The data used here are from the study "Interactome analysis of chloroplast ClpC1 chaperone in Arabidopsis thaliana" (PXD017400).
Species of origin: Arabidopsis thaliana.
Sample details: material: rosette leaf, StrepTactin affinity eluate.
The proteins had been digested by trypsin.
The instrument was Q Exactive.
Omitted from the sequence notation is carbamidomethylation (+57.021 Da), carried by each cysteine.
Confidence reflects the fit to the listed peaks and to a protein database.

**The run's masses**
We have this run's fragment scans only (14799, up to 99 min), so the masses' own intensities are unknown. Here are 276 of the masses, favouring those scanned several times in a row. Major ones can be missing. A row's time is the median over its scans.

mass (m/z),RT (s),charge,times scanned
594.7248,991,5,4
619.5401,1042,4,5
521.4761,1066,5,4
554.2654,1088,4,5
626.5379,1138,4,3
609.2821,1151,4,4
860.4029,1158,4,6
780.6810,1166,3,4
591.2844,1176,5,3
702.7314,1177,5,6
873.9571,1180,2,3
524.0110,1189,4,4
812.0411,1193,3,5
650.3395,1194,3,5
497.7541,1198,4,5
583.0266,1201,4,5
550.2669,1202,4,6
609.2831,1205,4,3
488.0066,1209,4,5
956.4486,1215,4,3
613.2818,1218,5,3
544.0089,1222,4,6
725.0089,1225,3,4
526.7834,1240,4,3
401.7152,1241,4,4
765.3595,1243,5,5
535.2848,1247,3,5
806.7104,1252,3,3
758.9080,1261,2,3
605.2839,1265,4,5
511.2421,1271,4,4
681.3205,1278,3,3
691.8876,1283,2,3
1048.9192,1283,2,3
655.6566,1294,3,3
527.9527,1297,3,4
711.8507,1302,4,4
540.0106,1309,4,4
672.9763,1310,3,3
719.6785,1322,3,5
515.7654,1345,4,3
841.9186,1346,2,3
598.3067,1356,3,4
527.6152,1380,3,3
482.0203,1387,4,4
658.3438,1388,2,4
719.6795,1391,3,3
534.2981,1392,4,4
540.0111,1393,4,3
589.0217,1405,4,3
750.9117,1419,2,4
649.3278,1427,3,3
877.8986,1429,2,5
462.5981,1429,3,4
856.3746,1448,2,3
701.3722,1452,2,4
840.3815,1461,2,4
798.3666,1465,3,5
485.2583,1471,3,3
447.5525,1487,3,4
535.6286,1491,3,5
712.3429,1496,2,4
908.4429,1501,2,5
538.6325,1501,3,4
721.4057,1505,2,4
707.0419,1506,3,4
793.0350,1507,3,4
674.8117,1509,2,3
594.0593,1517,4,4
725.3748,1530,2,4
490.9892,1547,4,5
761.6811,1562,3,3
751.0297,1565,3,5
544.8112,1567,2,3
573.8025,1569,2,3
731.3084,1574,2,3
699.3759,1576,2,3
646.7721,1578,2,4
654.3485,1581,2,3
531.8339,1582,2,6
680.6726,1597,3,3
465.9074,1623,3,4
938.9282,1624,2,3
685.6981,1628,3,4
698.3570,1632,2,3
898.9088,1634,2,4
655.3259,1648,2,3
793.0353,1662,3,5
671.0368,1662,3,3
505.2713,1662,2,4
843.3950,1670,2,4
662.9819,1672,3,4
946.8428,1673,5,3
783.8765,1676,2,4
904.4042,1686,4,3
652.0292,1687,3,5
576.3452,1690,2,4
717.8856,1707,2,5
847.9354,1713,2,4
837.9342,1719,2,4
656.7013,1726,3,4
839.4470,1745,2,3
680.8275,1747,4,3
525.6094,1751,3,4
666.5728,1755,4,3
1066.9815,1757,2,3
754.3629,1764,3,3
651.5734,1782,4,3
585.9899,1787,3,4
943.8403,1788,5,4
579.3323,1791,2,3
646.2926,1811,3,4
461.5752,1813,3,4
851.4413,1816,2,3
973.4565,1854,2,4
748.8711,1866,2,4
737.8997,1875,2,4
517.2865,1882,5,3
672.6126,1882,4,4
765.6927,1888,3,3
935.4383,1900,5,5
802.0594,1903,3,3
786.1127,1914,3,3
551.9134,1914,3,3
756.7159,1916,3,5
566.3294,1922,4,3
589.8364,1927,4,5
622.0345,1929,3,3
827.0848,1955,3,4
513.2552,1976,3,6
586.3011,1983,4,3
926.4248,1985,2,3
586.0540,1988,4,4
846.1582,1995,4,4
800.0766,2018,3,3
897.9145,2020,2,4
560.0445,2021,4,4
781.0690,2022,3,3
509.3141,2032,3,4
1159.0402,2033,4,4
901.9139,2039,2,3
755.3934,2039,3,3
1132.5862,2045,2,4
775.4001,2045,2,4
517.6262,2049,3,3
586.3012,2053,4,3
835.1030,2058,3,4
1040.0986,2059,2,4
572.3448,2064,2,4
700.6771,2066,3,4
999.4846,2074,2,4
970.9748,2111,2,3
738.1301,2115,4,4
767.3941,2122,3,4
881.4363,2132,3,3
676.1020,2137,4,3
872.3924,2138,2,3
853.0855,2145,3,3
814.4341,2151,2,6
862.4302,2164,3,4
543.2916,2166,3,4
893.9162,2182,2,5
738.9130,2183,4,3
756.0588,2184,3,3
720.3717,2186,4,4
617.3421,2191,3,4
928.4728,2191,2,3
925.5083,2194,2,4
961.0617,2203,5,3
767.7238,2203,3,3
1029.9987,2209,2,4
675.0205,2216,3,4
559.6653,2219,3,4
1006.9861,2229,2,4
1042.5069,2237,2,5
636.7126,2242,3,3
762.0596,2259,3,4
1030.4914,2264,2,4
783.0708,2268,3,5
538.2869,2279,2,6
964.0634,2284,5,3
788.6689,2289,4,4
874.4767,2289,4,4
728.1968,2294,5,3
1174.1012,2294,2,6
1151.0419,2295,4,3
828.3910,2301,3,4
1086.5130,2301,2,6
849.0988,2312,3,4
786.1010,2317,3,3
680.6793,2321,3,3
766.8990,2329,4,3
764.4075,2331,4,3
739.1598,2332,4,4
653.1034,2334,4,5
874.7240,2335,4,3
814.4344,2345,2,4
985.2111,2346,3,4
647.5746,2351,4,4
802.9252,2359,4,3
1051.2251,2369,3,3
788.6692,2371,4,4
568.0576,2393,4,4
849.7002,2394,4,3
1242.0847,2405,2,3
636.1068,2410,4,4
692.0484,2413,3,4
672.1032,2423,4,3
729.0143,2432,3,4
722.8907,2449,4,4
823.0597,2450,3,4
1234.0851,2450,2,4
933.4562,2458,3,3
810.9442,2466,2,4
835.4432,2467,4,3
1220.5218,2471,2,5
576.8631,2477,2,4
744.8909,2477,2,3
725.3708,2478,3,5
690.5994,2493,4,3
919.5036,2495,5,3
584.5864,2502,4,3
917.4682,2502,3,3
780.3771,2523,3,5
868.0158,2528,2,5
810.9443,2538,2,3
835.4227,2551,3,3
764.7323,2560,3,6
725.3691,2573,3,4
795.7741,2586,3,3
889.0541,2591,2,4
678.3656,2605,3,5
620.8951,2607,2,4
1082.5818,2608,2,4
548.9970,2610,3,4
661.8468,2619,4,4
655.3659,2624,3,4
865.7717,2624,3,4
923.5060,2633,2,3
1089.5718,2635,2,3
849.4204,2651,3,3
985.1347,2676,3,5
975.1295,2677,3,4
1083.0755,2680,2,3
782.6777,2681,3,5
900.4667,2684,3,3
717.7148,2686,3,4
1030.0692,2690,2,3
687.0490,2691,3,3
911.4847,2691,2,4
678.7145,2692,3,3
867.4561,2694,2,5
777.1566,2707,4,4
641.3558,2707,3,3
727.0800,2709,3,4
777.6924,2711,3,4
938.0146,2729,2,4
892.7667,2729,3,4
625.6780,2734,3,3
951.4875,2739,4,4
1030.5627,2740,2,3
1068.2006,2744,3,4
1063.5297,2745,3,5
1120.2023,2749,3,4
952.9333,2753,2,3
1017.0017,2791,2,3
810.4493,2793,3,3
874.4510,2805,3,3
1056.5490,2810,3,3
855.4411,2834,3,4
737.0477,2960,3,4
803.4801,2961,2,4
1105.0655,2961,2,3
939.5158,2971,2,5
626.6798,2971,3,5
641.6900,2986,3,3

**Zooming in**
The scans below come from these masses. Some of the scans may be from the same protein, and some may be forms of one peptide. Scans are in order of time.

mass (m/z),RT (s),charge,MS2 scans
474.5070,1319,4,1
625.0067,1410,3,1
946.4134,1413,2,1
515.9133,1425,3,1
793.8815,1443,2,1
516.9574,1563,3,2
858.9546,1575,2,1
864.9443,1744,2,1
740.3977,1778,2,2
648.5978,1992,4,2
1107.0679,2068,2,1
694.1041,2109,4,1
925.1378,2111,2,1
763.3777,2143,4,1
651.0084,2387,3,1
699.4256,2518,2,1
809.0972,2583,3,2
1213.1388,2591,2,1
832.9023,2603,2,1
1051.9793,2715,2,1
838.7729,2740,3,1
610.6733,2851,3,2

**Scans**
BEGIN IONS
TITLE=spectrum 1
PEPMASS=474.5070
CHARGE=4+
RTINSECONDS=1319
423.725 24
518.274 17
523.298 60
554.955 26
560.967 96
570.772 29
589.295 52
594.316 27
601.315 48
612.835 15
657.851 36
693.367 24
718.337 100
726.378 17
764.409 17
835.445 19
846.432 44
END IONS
Explained peaks: y5 = 589.30; y6 +E = 718.34; y7 +K = 846.43; y7++ = 423.73; y11++ = 601.32; y12++ +I = 657.85; y13++ +H = 726.38; y14+++ +T = 518.27; y16+++ +GA = 560.97
Proposed peptide: TLGATHIVNAAKEDAVER
Confidence in the match: 0.90
Source protein: GroES-like zinc-binding alcohol dehydrogenase family protein (HER2, F4KAS6)

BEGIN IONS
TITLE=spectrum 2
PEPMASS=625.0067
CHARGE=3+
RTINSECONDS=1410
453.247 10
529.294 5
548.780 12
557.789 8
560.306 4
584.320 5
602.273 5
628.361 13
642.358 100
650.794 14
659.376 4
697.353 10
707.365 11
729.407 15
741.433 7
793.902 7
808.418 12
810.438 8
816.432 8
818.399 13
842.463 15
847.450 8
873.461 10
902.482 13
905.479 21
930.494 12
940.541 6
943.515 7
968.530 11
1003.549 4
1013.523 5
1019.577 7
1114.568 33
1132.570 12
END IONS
Explained peaks: y5 = 642.36; y6 +V = 741.43; y7 +T = 842.46; y8 +T = 943.52; b4 = 529.29; b5 +V = 628.36; b6 +T = 729.41; b7 +S = 816.43; b8 +G = 873.46; b9 +G = 930.49; b11 +TT = 1132.57; y15-NH3++ = 793.90; b10-H2O = 1013.52; b11-H2O = 1114.57; b11-H2O++ = 557.79; a9 = 902.48
Proposed peptide: RIVCVTSGGTTVPLEQR
Confidence in the match: 0.99
Source protein: Phosphopantothenate--cysteine ligase 1 (PPCS1, Q8GXR5) (or a close relative)

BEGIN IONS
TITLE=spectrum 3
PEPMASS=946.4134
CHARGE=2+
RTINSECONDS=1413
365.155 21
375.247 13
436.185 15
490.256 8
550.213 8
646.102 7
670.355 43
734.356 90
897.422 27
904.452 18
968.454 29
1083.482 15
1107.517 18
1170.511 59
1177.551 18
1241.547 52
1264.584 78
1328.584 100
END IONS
Explained peaks: y4 = 490.26; y6 +PM[+15.9949] = 734.36; y7 +Y = 897.42; y8 +A = 968.45; y9 +D = 1083.48; y10 +S = 1170.51; y11 +A = 1241.55; y12 +S = 1328.58; b4 = 436.19; y6-CH4SO = 670.36; y8-CH4SO = 904.45; y11-CH4SO = 1177.55; y12-CH4SO = 1264.58
Proposed peptide: SYNAQSASDAYPM[+15.9949]DISR
Confidence in the match: 0.99
Source protein: GDSL esterase/lipase At1g29670 (At1g29670, Q9C7N4)

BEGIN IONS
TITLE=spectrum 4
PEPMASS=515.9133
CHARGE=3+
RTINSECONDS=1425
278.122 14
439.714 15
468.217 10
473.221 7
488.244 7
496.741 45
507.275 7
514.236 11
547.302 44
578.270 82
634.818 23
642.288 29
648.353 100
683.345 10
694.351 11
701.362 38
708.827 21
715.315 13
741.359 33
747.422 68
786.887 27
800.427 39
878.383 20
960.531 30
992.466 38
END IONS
Explained peaks: y5 = 642.29; y6 +V = 741.36; y7++ +H = 439.71; y8++ +G = 468.22; y9 +G = 992.47; y9++ = 496.74; y10++ +Y = 578.27; y11++ +I = 634.82
Proposed peptide: NYIYGGHVSNYMK
Confidence in the match: 0.99
Source protein: Large ribosomal subunit protein uL18z (RPL5A, Q8LBI1) (or a close relative)
Likely co-fragmented peptide: TKGNSVGGVVTCIVR/3 at m/z 516.29, with y4 = 547.30; y5 = 648.35; b8 = 701.36; y6 = 747.42; b9 = 800.43; y9 = 960.53

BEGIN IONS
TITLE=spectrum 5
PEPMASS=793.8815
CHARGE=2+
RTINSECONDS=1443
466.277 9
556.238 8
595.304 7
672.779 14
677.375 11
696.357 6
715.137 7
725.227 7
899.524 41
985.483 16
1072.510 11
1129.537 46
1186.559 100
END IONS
Explained peaks: y5 = 595.30; y6 +T = 696.36; y9 +STT = 985.48; y10 +S = 1072.51; y11 +G = 1129.54; y12 +G = 1186.56
Proposed peptide: TADLGGSSTTTEFTKA
Confidence in the match: 0.90
Source protein: Isocitrate dehydrogenase [NAD] catalytic subunit 5, mitochondrial (IDH5, Q945K7)

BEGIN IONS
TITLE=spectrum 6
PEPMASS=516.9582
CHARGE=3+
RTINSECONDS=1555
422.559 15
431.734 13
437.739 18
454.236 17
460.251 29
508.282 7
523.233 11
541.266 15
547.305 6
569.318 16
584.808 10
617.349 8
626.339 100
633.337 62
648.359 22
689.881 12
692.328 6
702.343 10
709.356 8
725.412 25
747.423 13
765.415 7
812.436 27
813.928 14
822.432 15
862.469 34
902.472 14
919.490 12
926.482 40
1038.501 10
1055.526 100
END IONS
Explained peaks: y5 = 569.32; y6 +G = 626.34; y7 +V = 725.41; y8 +S = 812.44; y9 +N = 926.48; y10 +E = 1055.53; y11++ +I = 584.81; y12++ +P = 633.34; y12+++ = 422.56; y13++ +L = 689.88; y13+++ = 460.25; y10-NH3 = 1038.50; internal PIENS = 541.27
Proposed peptide: AVLPIENSVGGSIHR
Confidence in the match: 0.99
Source protein: Arogenate dehydratase/prephenate dehydratase 1, chloroplastic (ADT1, Q9SA96)

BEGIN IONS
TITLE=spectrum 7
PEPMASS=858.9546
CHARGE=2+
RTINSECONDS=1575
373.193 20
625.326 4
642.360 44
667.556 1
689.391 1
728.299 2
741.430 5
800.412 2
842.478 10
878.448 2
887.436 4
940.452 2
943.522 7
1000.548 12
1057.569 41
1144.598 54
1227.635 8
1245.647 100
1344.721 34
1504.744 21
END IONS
Compared with scan 2, the neutral mass is about 156.10 Da lighter. Recurring here: that scan's y5, y6, y7 and y8. Moved by the same mass: scan 2's b4 to 373.19 (b3 here).
Explained peaks: y5 = 642.36; y6 +V = 741.43; y7 +T = 842.48; y8 +T = 943.52; y9 +G = 1000.55; y10 +G = 1057.57; y11 +S = 1144.60; y12 +T = 1245.65; y13 +V = 1344.72; y14 +C = 1504.74; b3 +IVC = 373.19; y5-NH3 = 625.33; y12-H2O = 1227.64
Proposed peptide: IVCVTSGGTTVPLEQR
Confidence in the match: 0.99
Source protein: Phosphopantothenate--cysteine ligase 1 (PPCS1, Q8GXR5) (or a close relative)

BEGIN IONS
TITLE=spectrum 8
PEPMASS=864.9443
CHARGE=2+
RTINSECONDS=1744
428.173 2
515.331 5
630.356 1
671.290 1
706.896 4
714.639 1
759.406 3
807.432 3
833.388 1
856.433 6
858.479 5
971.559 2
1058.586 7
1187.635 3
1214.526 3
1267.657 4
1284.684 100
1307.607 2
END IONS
Explained peaks: y4 = 515.33; y5 +D = 630.36; y6 +E = 759.41; y7 +V = 858.48; y8 +I = 971.56; y9 +S = 1058.59; y10 +E = 1187.64; y11 +P = 1284.68; y12++ +K = 706.90; y14++ +SN = 807.43; y11-NH3 = 1267.66; b4-NH3 = 428.17; precursor-NH3++ = 856.43
Proposed peptide: DSNKPESIVEDNLIR
Confidence in the match: 0.99
Source protein: Phosphopantothenate--cysteine ligase 1 (PPCS1, Q8GXR5)

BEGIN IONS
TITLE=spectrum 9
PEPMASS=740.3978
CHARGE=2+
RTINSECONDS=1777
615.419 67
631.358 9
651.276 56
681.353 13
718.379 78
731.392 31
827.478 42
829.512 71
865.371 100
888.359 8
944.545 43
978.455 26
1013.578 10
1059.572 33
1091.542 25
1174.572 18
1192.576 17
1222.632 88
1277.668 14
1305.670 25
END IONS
Explained peaks: y5 = 615.42; y7 +VD = 829.51; y8 +D = 944.55; y9 +D = 1059.57; y10 +Y = 1222.63; b5 = 651.28; b7 +VD = 865.37; b8 +L = 978.46; b9 +I = 1091.54; b10 +T = 1192.58; b11 +I = 1305.67; y11-NH3++ = 681.35; b10-H2O = 1174.57; precursor-H2O++ = 731.39
Proposed peptide: TRYDDVDLITIR
Confidence in the match: 0.99
Source protein: Isocitrate dehydrogenase [NAD] catalytic subunit 5, mitochondrial (IDH5, Q945K7) (or a close relative)

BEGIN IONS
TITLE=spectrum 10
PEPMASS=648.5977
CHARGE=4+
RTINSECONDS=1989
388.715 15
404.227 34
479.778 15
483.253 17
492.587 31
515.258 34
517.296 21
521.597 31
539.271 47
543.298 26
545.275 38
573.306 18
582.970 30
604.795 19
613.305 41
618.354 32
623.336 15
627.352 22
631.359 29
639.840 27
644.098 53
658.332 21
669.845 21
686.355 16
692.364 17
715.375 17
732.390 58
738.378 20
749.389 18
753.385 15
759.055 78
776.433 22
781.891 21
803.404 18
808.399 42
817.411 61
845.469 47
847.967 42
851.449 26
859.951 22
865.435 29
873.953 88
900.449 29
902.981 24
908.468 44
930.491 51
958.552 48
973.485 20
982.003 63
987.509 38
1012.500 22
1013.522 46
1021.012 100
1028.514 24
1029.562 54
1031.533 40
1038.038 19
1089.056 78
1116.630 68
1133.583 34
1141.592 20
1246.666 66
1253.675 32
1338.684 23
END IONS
Explained peaks: y5 = 517.30; y6 +T = 618.35; y7 +N = 732.39; y8 +I = 845.47; y9 +I = 958.55; y9++ = 479.78; y11 +SA = 1116.63; y12 +H = 1253.68; y12++ = 627.35; y16++ = 847.97; b10++ = 613.31; b11 +I = 1338.68; b11++ = 669.85; b12++ +H = 738.38; b12+++ = 492.59; b13++ +S = 781.89; b13+++ = 521.60; b14++ +A = 817.41; b14+++ = 545.28; b15++ +I = 873.95; b15+++ = 582.97; b16++ +I = 930.49; b17++ +N = 987.51; b18++ +T = 1038.04; b18+++ = 692.36; y7-NH3 = 715.38; y17-H2O++ = 902.98; b5-NH3 = 623.34; b10-NH3++ = 604.80; b14-H2O++ = 808.40; b15-NH3++ = 865.44; precursor-H2O++++ = 644.10
Proposed peptide: HLKFNEQAEQIHSAIINTIAEGK
Confidence in the match: 0.90
Source protein: Isocitrate dehydrogenase [NAD] catalytic subunit 5, mitochondrial (IDH5, Q945K7)

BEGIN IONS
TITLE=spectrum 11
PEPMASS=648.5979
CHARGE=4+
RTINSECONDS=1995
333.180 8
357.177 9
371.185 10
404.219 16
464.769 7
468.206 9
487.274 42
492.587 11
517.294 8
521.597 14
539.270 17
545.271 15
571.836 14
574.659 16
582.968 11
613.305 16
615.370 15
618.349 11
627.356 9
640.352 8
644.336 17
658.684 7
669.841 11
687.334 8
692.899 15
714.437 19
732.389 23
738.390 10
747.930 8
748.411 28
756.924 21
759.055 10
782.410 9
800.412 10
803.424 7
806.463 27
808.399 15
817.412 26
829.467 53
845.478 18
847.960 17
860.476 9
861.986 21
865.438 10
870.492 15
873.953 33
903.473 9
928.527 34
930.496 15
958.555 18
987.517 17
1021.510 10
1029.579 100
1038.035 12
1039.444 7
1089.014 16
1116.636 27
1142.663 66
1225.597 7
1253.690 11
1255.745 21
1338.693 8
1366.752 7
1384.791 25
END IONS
The same precursor as scan 10 and at about the same time. Shared peaks include that scan's y6, y7, y8, y9, y11, y12, y12++ and y16++.
Explained peaks: y3 +EGK = 333.18; y4 +A = 404.22; y5 +I = 517.29; y6 +T = 618.35; y7 +N = 732.39; y8 +I = 845.48; y9 +I = 958.56; y10 +A = 1029.58; y11 +S = 1116.64; y12 +H = 1253.69; y12++ = 627.36; y13 +I = 1366.75; y14++ +Q = 747.93; y16++ +AE = 847.96; y20+++ = 738.39; b5 = 640.35; b10 = 1225.60; b10++ = 613.31; b11 +I = 1338.69; b11++ = 669.84; b12+++ +H = 492.59; b13+++ +S = 521.60; b14++ +A = 817.41; b14+++ = 545.27; b15++ +I = 873.95; b15+++ = 582.97; b16++ +I = 930.50; b17++ +N = 987.52; b17+++ = 658.68; b18++ +T = 1038.04; y15-H2O++ = 803.42; y17-NH3++ = 903.47; b14-H2O++ = 808.40; b15-NH3++ = 865.44; precursor-NH3++++ = 644.34
Proposed peptide: HLKFNEQAEQIHSAIINTIAEGK
Confidence in the match: 0.99
Source protein: Isocitrate dehydrogenase [NAD] catalytic subunit 5, mitochondrial (IDH5, Q945K7)

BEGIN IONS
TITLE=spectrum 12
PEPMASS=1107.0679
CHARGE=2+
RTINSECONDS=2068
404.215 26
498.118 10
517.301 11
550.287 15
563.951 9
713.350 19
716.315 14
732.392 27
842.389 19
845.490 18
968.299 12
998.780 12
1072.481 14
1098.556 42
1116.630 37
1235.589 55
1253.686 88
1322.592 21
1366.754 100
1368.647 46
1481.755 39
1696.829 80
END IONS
Relative to scan 10, the neutral mass is about 378.24 Da lighter. The peaks in common include that scan's y5, y7, y11 and y12.
Explained peaks: y4 = 404.22; y5 +I = 517.30; y7 +NT = 732.39; y11 = 1116.63; y12 +H = 1253.69; y13 +I = 1366.75; b12 = 1368.65; b13 +I = 1481.76; b15 +NT = 1696.83; precursor-NH3++ = 1098.56
Proposed peptide: FNEQAEQIHSAIINTIAEGK
Confidence in the match: 0.90
Source protein: Isocitrate dehydrogenase [NAD] catalytic subunit 5, mitochondrial (IDH5, Q945K7)

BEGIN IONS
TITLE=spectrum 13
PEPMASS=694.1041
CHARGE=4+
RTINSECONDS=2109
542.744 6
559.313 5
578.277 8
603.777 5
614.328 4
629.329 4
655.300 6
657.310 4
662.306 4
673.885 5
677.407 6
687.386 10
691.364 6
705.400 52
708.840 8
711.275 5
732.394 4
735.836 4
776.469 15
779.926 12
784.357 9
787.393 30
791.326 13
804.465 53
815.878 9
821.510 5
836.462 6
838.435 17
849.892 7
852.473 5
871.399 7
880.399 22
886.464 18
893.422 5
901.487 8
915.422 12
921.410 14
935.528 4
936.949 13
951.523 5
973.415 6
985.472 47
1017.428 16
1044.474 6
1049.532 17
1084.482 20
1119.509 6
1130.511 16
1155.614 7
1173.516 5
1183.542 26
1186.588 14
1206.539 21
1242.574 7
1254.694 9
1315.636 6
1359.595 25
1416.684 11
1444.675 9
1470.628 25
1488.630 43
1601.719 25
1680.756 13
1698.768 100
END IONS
Explained peaks: y5 = 629.33; y7 +GT = 787.39; y8 +V = 886.46; y9 +Y = 1049.53; y10 +H = 1186.59; y11 +E = 1315.64; y12 +E = 1444.68; y13++ +W = 815.88; y14++ +E = 880.40; y15++ +I = 936.95; y16++ +P = 985.47; y16+++ = 657.31; b7 = 705.40; b8 +V = 804.47; y14-H2O++ = 871.40; b7-H2O = 687.39; a8 = 776.47; internal PIEWEE = 784.36
Proposed peptide: KVFTTAGVPIEWEEHYVGTEIDPR
Confidence in the match: 0.99
Source protein: Isocitrate dehydrogenase [NAD] catalytic subunit 5, mitochondrial (IDH5, Q945K7)

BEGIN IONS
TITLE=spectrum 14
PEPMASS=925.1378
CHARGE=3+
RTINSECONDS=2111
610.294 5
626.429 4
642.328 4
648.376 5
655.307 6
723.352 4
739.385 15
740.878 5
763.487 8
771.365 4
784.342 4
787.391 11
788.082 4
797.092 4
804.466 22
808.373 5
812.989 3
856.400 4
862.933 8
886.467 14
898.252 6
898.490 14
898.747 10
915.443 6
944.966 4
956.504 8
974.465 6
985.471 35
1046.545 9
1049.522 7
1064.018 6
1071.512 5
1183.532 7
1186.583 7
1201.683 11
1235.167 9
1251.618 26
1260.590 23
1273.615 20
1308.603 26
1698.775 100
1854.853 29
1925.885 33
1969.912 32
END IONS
Same neutral mass as scan 13, at another charge and at about the same time. The peaks in common include scan 13's b8, y7, y8, y9, y10 and y16++.
Explained peaks: y7 = 787.39; y8 +V = 886.47; y9 +Y = 1049.52; y10 +H = 1186.58; y16 = 1969.91; y16++ = 985.47; y22++ = 1273.62; b6 = 648.38; b8 +GV = 804.47; b15++ = 862.93; b22++ = 1251.62; y15-H2O = 1854.85; b19-H2O++ = 1064.02; internal PIEWE = 655.31
Proposed peptide: KVFTTAGVPIEWEEHYVGTEIDPR
Confidence in the match: 0.90
Source protein: Isocitrate dehydrogenase [NAD] catalytic subunit 5, mitochondrial (IDH5, Q945K7)

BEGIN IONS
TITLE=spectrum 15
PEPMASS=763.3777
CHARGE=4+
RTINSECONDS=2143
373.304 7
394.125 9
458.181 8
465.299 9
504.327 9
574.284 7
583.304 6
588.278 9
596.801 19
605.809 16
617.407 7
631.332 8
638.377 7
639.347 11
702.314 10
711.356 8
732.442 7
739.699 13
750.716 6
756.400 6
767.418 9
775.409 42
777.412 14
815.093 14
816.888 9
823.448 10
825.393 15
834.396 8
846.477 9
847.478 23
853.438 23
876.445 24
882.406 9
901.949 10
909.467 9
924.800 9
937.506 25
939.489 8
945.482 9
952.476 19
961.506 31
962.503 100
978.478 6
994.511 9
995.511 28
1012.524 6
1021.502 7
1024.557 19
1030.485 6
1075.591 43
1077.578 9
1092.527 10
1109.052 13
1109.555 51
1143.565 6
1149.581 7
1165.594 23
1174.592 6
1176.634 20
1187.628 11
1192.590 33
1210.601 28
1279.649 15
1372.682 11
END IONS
Explained peaks: y5 = 638.38; y6 +E = 767.42; y9 +SGL = 1024.56; y10 +Y = 1187.63; y19++ = 1109.05; y19+++ = 739.70; y20++ +I = 1165.59; y21+++ +L = 815.09; y22++ +D = 1279.65; y22+++ = 853.44; y24+++ +DV = 924.80; b3 +YDD = 394.13; b7 = 834.40
Proposed peptide: YDDVDLITIRENTEGEYSGLEHQVVR
Confidence in the match: 0.90
Source protein: Isocitrate dehydrogenase [NAD] catalytic subunit 5, mitochondrial (IDH5, Q945K7)

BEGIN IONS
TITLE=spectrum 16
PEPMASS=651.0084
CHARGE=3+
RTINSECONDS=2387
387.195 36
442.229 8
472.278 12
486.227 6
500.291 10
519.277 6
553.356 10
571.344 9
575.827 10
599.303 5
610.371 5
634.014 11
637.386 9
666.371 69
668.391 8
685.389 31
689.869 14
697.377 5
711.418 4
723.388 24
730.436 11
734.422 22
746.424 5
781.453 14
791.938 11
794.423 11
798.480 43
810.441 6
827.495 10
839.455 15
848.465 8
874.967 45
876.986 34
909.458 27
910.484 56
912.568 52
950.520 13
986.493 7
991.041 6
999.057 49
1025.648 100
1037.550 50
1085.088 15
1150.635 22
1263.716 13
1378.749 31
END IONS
Explained peaks: y6 = 794.42; y7 +D = 909.46; y8 +K = 1037.55; y8++ = 519.28; y9 +L = 1150.64; y9++ = 575.83; y10 +L = 1263.72; y11 +D = 1378.75; y11++ = 689.87; y12++ +I = 746.42; y14++ +DA = 839.46; y15++ +A = 874.97; y16++ +A = 910.48
Proposed peptide: MAADAIDLLKDCQLFVK
Confidence in the match: 0.98
Source protein: ATP phosphoribosyltransferase 1, chloroplastic (HISN1A, Q9S762)

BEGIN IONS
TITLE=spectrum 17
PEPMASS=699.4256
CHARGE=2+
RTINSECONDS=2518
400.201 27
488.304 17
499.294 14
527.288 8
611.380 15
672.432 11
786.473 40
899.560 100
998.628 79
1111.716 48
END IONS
Explained peaks: y4 = 488.30; y6 +AI = 672.43; y7 +N = 786.47; y8 +L = 899.56; y9 +V = 998.63; y10 +L = 1111.72; b5 = 499.29; y11-H2O++ = 611.38
Proposed peptide: ASQLVLNAIDILK
Confidence in the match: 0.50
Other possibilities: ASQLVLNAIDLLK (0.50)
These differ only by I and L, which have the same mass.
Source protein: DNA-directed RNA polymerases IV and V subunit 3B (NRPD3B, Q39212) (or a close relative)

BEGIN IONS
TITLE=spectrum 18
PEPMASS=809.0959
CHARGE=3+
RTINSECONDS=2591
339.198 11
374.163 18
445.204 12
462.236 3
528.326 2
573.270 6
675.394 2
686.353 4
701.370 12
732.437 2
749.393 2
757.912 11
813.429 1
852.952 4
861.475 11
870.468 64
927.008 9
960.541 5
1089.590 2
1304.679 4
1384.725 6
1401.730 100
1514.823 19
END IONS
Explained peaks: y4 = 528.33; y5 +F = 675.39; y6 +W = 861.48; y7 +V = 960.54; y8 +E = 1089.59; y10 +NT = 1304.68; y11 +P = 1401.73; y11++ = 701.37; y12 +L = 1514.82; y12++ = 757.91; y14++ +PQ = 870.47; y15++ +I = 927.01; b5 = 573.27; b6 +I = 686.35; y12-NH3++ = 749.39; y13-NH3++ = 813.43; internal YVAQ = 462.24
Proposed peptide: [-17.0265]-QYVAQIPQLPNTEVWFQRPK
Confidence in the match: 0.99
Source protein: ATP phosphoribosyltransferase 1, chloroplastic (HISN1A, Q9S762) (or a close relative)

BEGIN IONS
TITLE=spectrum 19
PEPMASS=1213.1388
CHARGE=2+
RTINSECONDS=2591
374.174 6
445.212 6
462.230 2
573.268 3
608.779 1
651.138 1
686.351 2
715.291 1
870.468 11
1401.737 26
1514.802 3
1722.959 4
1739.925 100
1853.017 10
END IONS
Same neutral mass as scan 18, at another charge and at about the same time. Shared peaks include that scan's b5, b6, y11, y12 and y14++.
Explained peaks: y11 = 1401.74; y12 +L = 1514.80; y14 +PQ = 1739.93; y14++ = 870.47; y15 +I = 1853.02; b3 +[-17.0265]-QYV = 374.17; b4 +A = 445.21; b5 +Q = 573.27; b6 +I = 686.35
Proposed peptide: [-17.0265]-QYVAQIPQLPNTEVWFQRPK
Confidence in the match: 0.90
Source protein: ATP phosphoribosyltransferase 1, chloroplastic (HISN1A, Q9S762) (or a close relative)

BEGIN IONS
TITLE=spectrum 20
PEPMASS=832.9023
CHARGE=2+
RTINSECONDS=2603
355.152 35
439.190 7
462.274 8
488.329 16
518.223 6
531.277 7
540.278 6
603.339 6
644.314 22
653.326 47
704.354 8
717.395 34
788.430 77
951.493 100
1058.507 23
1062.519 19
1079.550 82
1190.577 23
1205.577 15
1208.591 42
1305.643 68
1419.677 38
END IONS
Explained peaks: y5 = 603.34; y6 +N = 717.40; y7 +A = 788.43; y8 +Y = 951.49; y9 +Q = 1079.55; y9++ = 540.28; y10 +E = 1208.59; y11 +P = 1305.64; y11++ = 653.33; y9-NH3 = 1062.52; y9-H2O++ = 531.28; y10-H2O = 1190.58; y11-H2O++ = 644.31; internal PEQY = 518.22
Proposed peptide: [-17.0265]-QFTPEQYANDLISR
Confidence in the match: 0.99
Source protein: GDSL esterase/lipase At1g29670 (At1g29670, Q9C7N4)

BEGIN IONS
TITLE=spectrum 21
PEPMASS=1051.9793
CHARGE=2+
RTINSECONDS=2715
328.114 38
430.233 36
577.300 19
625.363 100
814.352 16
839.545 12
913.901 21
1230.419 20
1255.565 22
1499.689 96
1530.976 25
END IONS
Explained peaks: y4 = 430.23; y5 +F = 577.30; y10 = 1255.57; y12 +PF = 1499.69; y15++ +PDD = 913.90; internal PDD = 328.11
Proposed peptide: YLPDDPFLECFEFPDAK
Confidence in the match: 0.90
Source protein: Phosphopantothenate--cysteine ligase 1 (PPCS1, Q8GXR5)

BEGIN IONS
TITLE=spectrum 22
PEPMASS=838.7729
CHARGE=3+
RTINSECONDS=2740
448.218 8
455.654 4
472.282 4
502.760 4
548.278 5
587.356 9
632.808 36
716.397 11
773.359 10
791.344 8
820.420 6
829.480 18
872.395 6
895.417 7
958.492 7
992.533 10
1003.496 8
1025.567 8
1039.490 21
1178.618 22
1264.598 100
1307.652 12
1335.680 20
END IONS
Explained peaks: y5 = 587.36; y6 +E = 716.40; y7 +L = 829.48; y8 +Y = 992.53; y9 +W = 1178.62; y10 +E = 1307.65; b12 = 1335.68; b10-H2O = 1025.57
Proposed peptide: ISLKDGLSQTYEWYLENVVQK as its M+1 isotope
Confidence in the match: 0.90
Source protein: Putative GDP-L-fucose synthase 2 (GER2, Q9LMU0)

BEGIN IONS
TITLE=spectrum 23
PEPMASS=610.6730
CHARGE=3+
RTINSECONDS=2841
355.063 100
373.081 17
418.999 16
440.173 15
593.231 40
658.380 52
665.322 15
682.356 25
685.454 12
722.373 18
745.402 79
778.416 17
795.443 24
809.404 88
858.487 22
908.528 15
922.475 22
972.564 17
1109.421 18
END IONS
Explained peaks: y6 = 722.37; y7 +S = 809.40; y16++ = 858.49; b7 = 682.36; b8 +L = 795.44; b9 +L = 908.53; y7-CH4SO = 745.40; b7-NH3 = 665.32; b8-NH3 = 778.42
Proposed peptide: NLANPTALLLSGVM[+15.9949]MLR
Confidence in the match: 0.55
Other possibilities: NLANPTALLLSGVMM[+15.9949]LR (0.35)
These differ only in where the modification sits.
Source protein: Isocitrate dehydrogenase [NAD] catalytic subunit 5, mitochondrial (IDH5, Q945K7) (or a close relative)

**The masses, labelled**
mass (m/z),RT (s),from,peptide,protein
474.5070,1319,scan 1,TLGATHIVNAAKEDAVER,HER2
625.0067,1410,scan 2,RIVCVTSGGTTVPLEQR,PPCS1 (or a close relative)
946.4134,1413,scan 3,SYNAQSASDAYPM[+15.9949]DISR,At1g29670
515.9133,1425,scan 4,NYIYGGHVSNYMK,RPL5A (or a close relative)
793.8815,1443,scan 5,TADLGGSSTTTEFTKA,IDH5
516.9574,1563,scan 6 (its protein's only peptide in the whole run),AVLPIENSVGGSIHR,ADT1 (rests on one peptide)
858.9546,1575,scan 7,IVCVTSGGTTVPLEQR,PPCS1 (or a close relative)
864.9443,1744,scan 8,DSNKPESIVEDNLIR,PPCS1
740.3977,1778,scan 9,TRYDDVDLITIR,IDH5 (or a close relative)
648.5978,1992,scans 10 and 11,HLKFNEQAEQIHSAIINTIAEGK,IDH5
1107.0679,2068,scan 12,FNEQAEQIHSAIINTIAEGK,IDH5
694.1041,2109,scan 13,KVFTTAGVPIEWEEHYVGTEIDPR,IDH5
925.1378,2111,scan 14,KVFTTAGVPIEWEEHYVGTEIDPR,IDH5
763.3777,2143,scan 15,YDDVDLITIRENTEGEYSGLEHQVVR,IDH5
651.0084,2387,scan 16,MAADAIDLLKDCQLFVK,HISN1A
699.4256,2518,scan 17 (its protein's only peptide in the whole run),ASQLVLNAIDILK (I or L uncertain),NRPD3B (or a close relative) (rests on one peptide)
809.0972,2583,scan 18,[-17.0265]-QYVAQIPQLPNTEVWFQRPK,HISN1A (or a close relative)
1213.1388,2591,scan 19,[-17.0265]-QYVAQIPQLPNTEVWFQRPK,HISN1A (or a close relative)
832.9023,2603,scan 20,[-17.0265]-QFTPEQYANDLISR,At1g29670
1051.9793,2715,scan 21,YLPDDPFLECFEFPDAK,PPCS1
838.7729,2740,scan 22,ISLKDGLSQTYEWYLENVVQK as its M+1 isotope,GER2
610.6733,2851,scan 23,NLANPTALLLSGVM[+15.9949]MLR (site uncertain),IDH5 (or a close relative)

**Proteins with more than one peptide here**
- Scans 2, 7, 8 and 21: 4 peptides of Phosphopantothenate--cysteine ligase 1 (PPCS1, Q8GXR5). These scans cover residues 48-64, 107-123 and 288-302 of its 317 residues. 2 of the peptides could also come from a close relative.
- Scans 3 and 20: 2 peptides of GDSL esterase/lipase At1g29670 (At1g29670, Q9C7N4). These scans cover residues 186-199 and 343-359 of its 363 residues.
- Scans 5, 9, 10, 11, 12, 13, 14, 15 and 23: 7 peptides of Isocitrate dehydrogenase [NAD] catalytic subunit 5, mitochondrial (IDH5, Q945K7). These scans cover residues 64-87, 147-174, 312-351 and 354-369 of its 374 residues. 2 of the peptides could also come from a close relative.
- Scans 16, 18 and 19: 2 peptides of ATP phosphoribosyltransferase 1, chloroplastic (HISN1A, Q9S762). These scans cover residues 88-104 and 110-129 of its 411 residues. 1 of the peptides could also come from a close relative.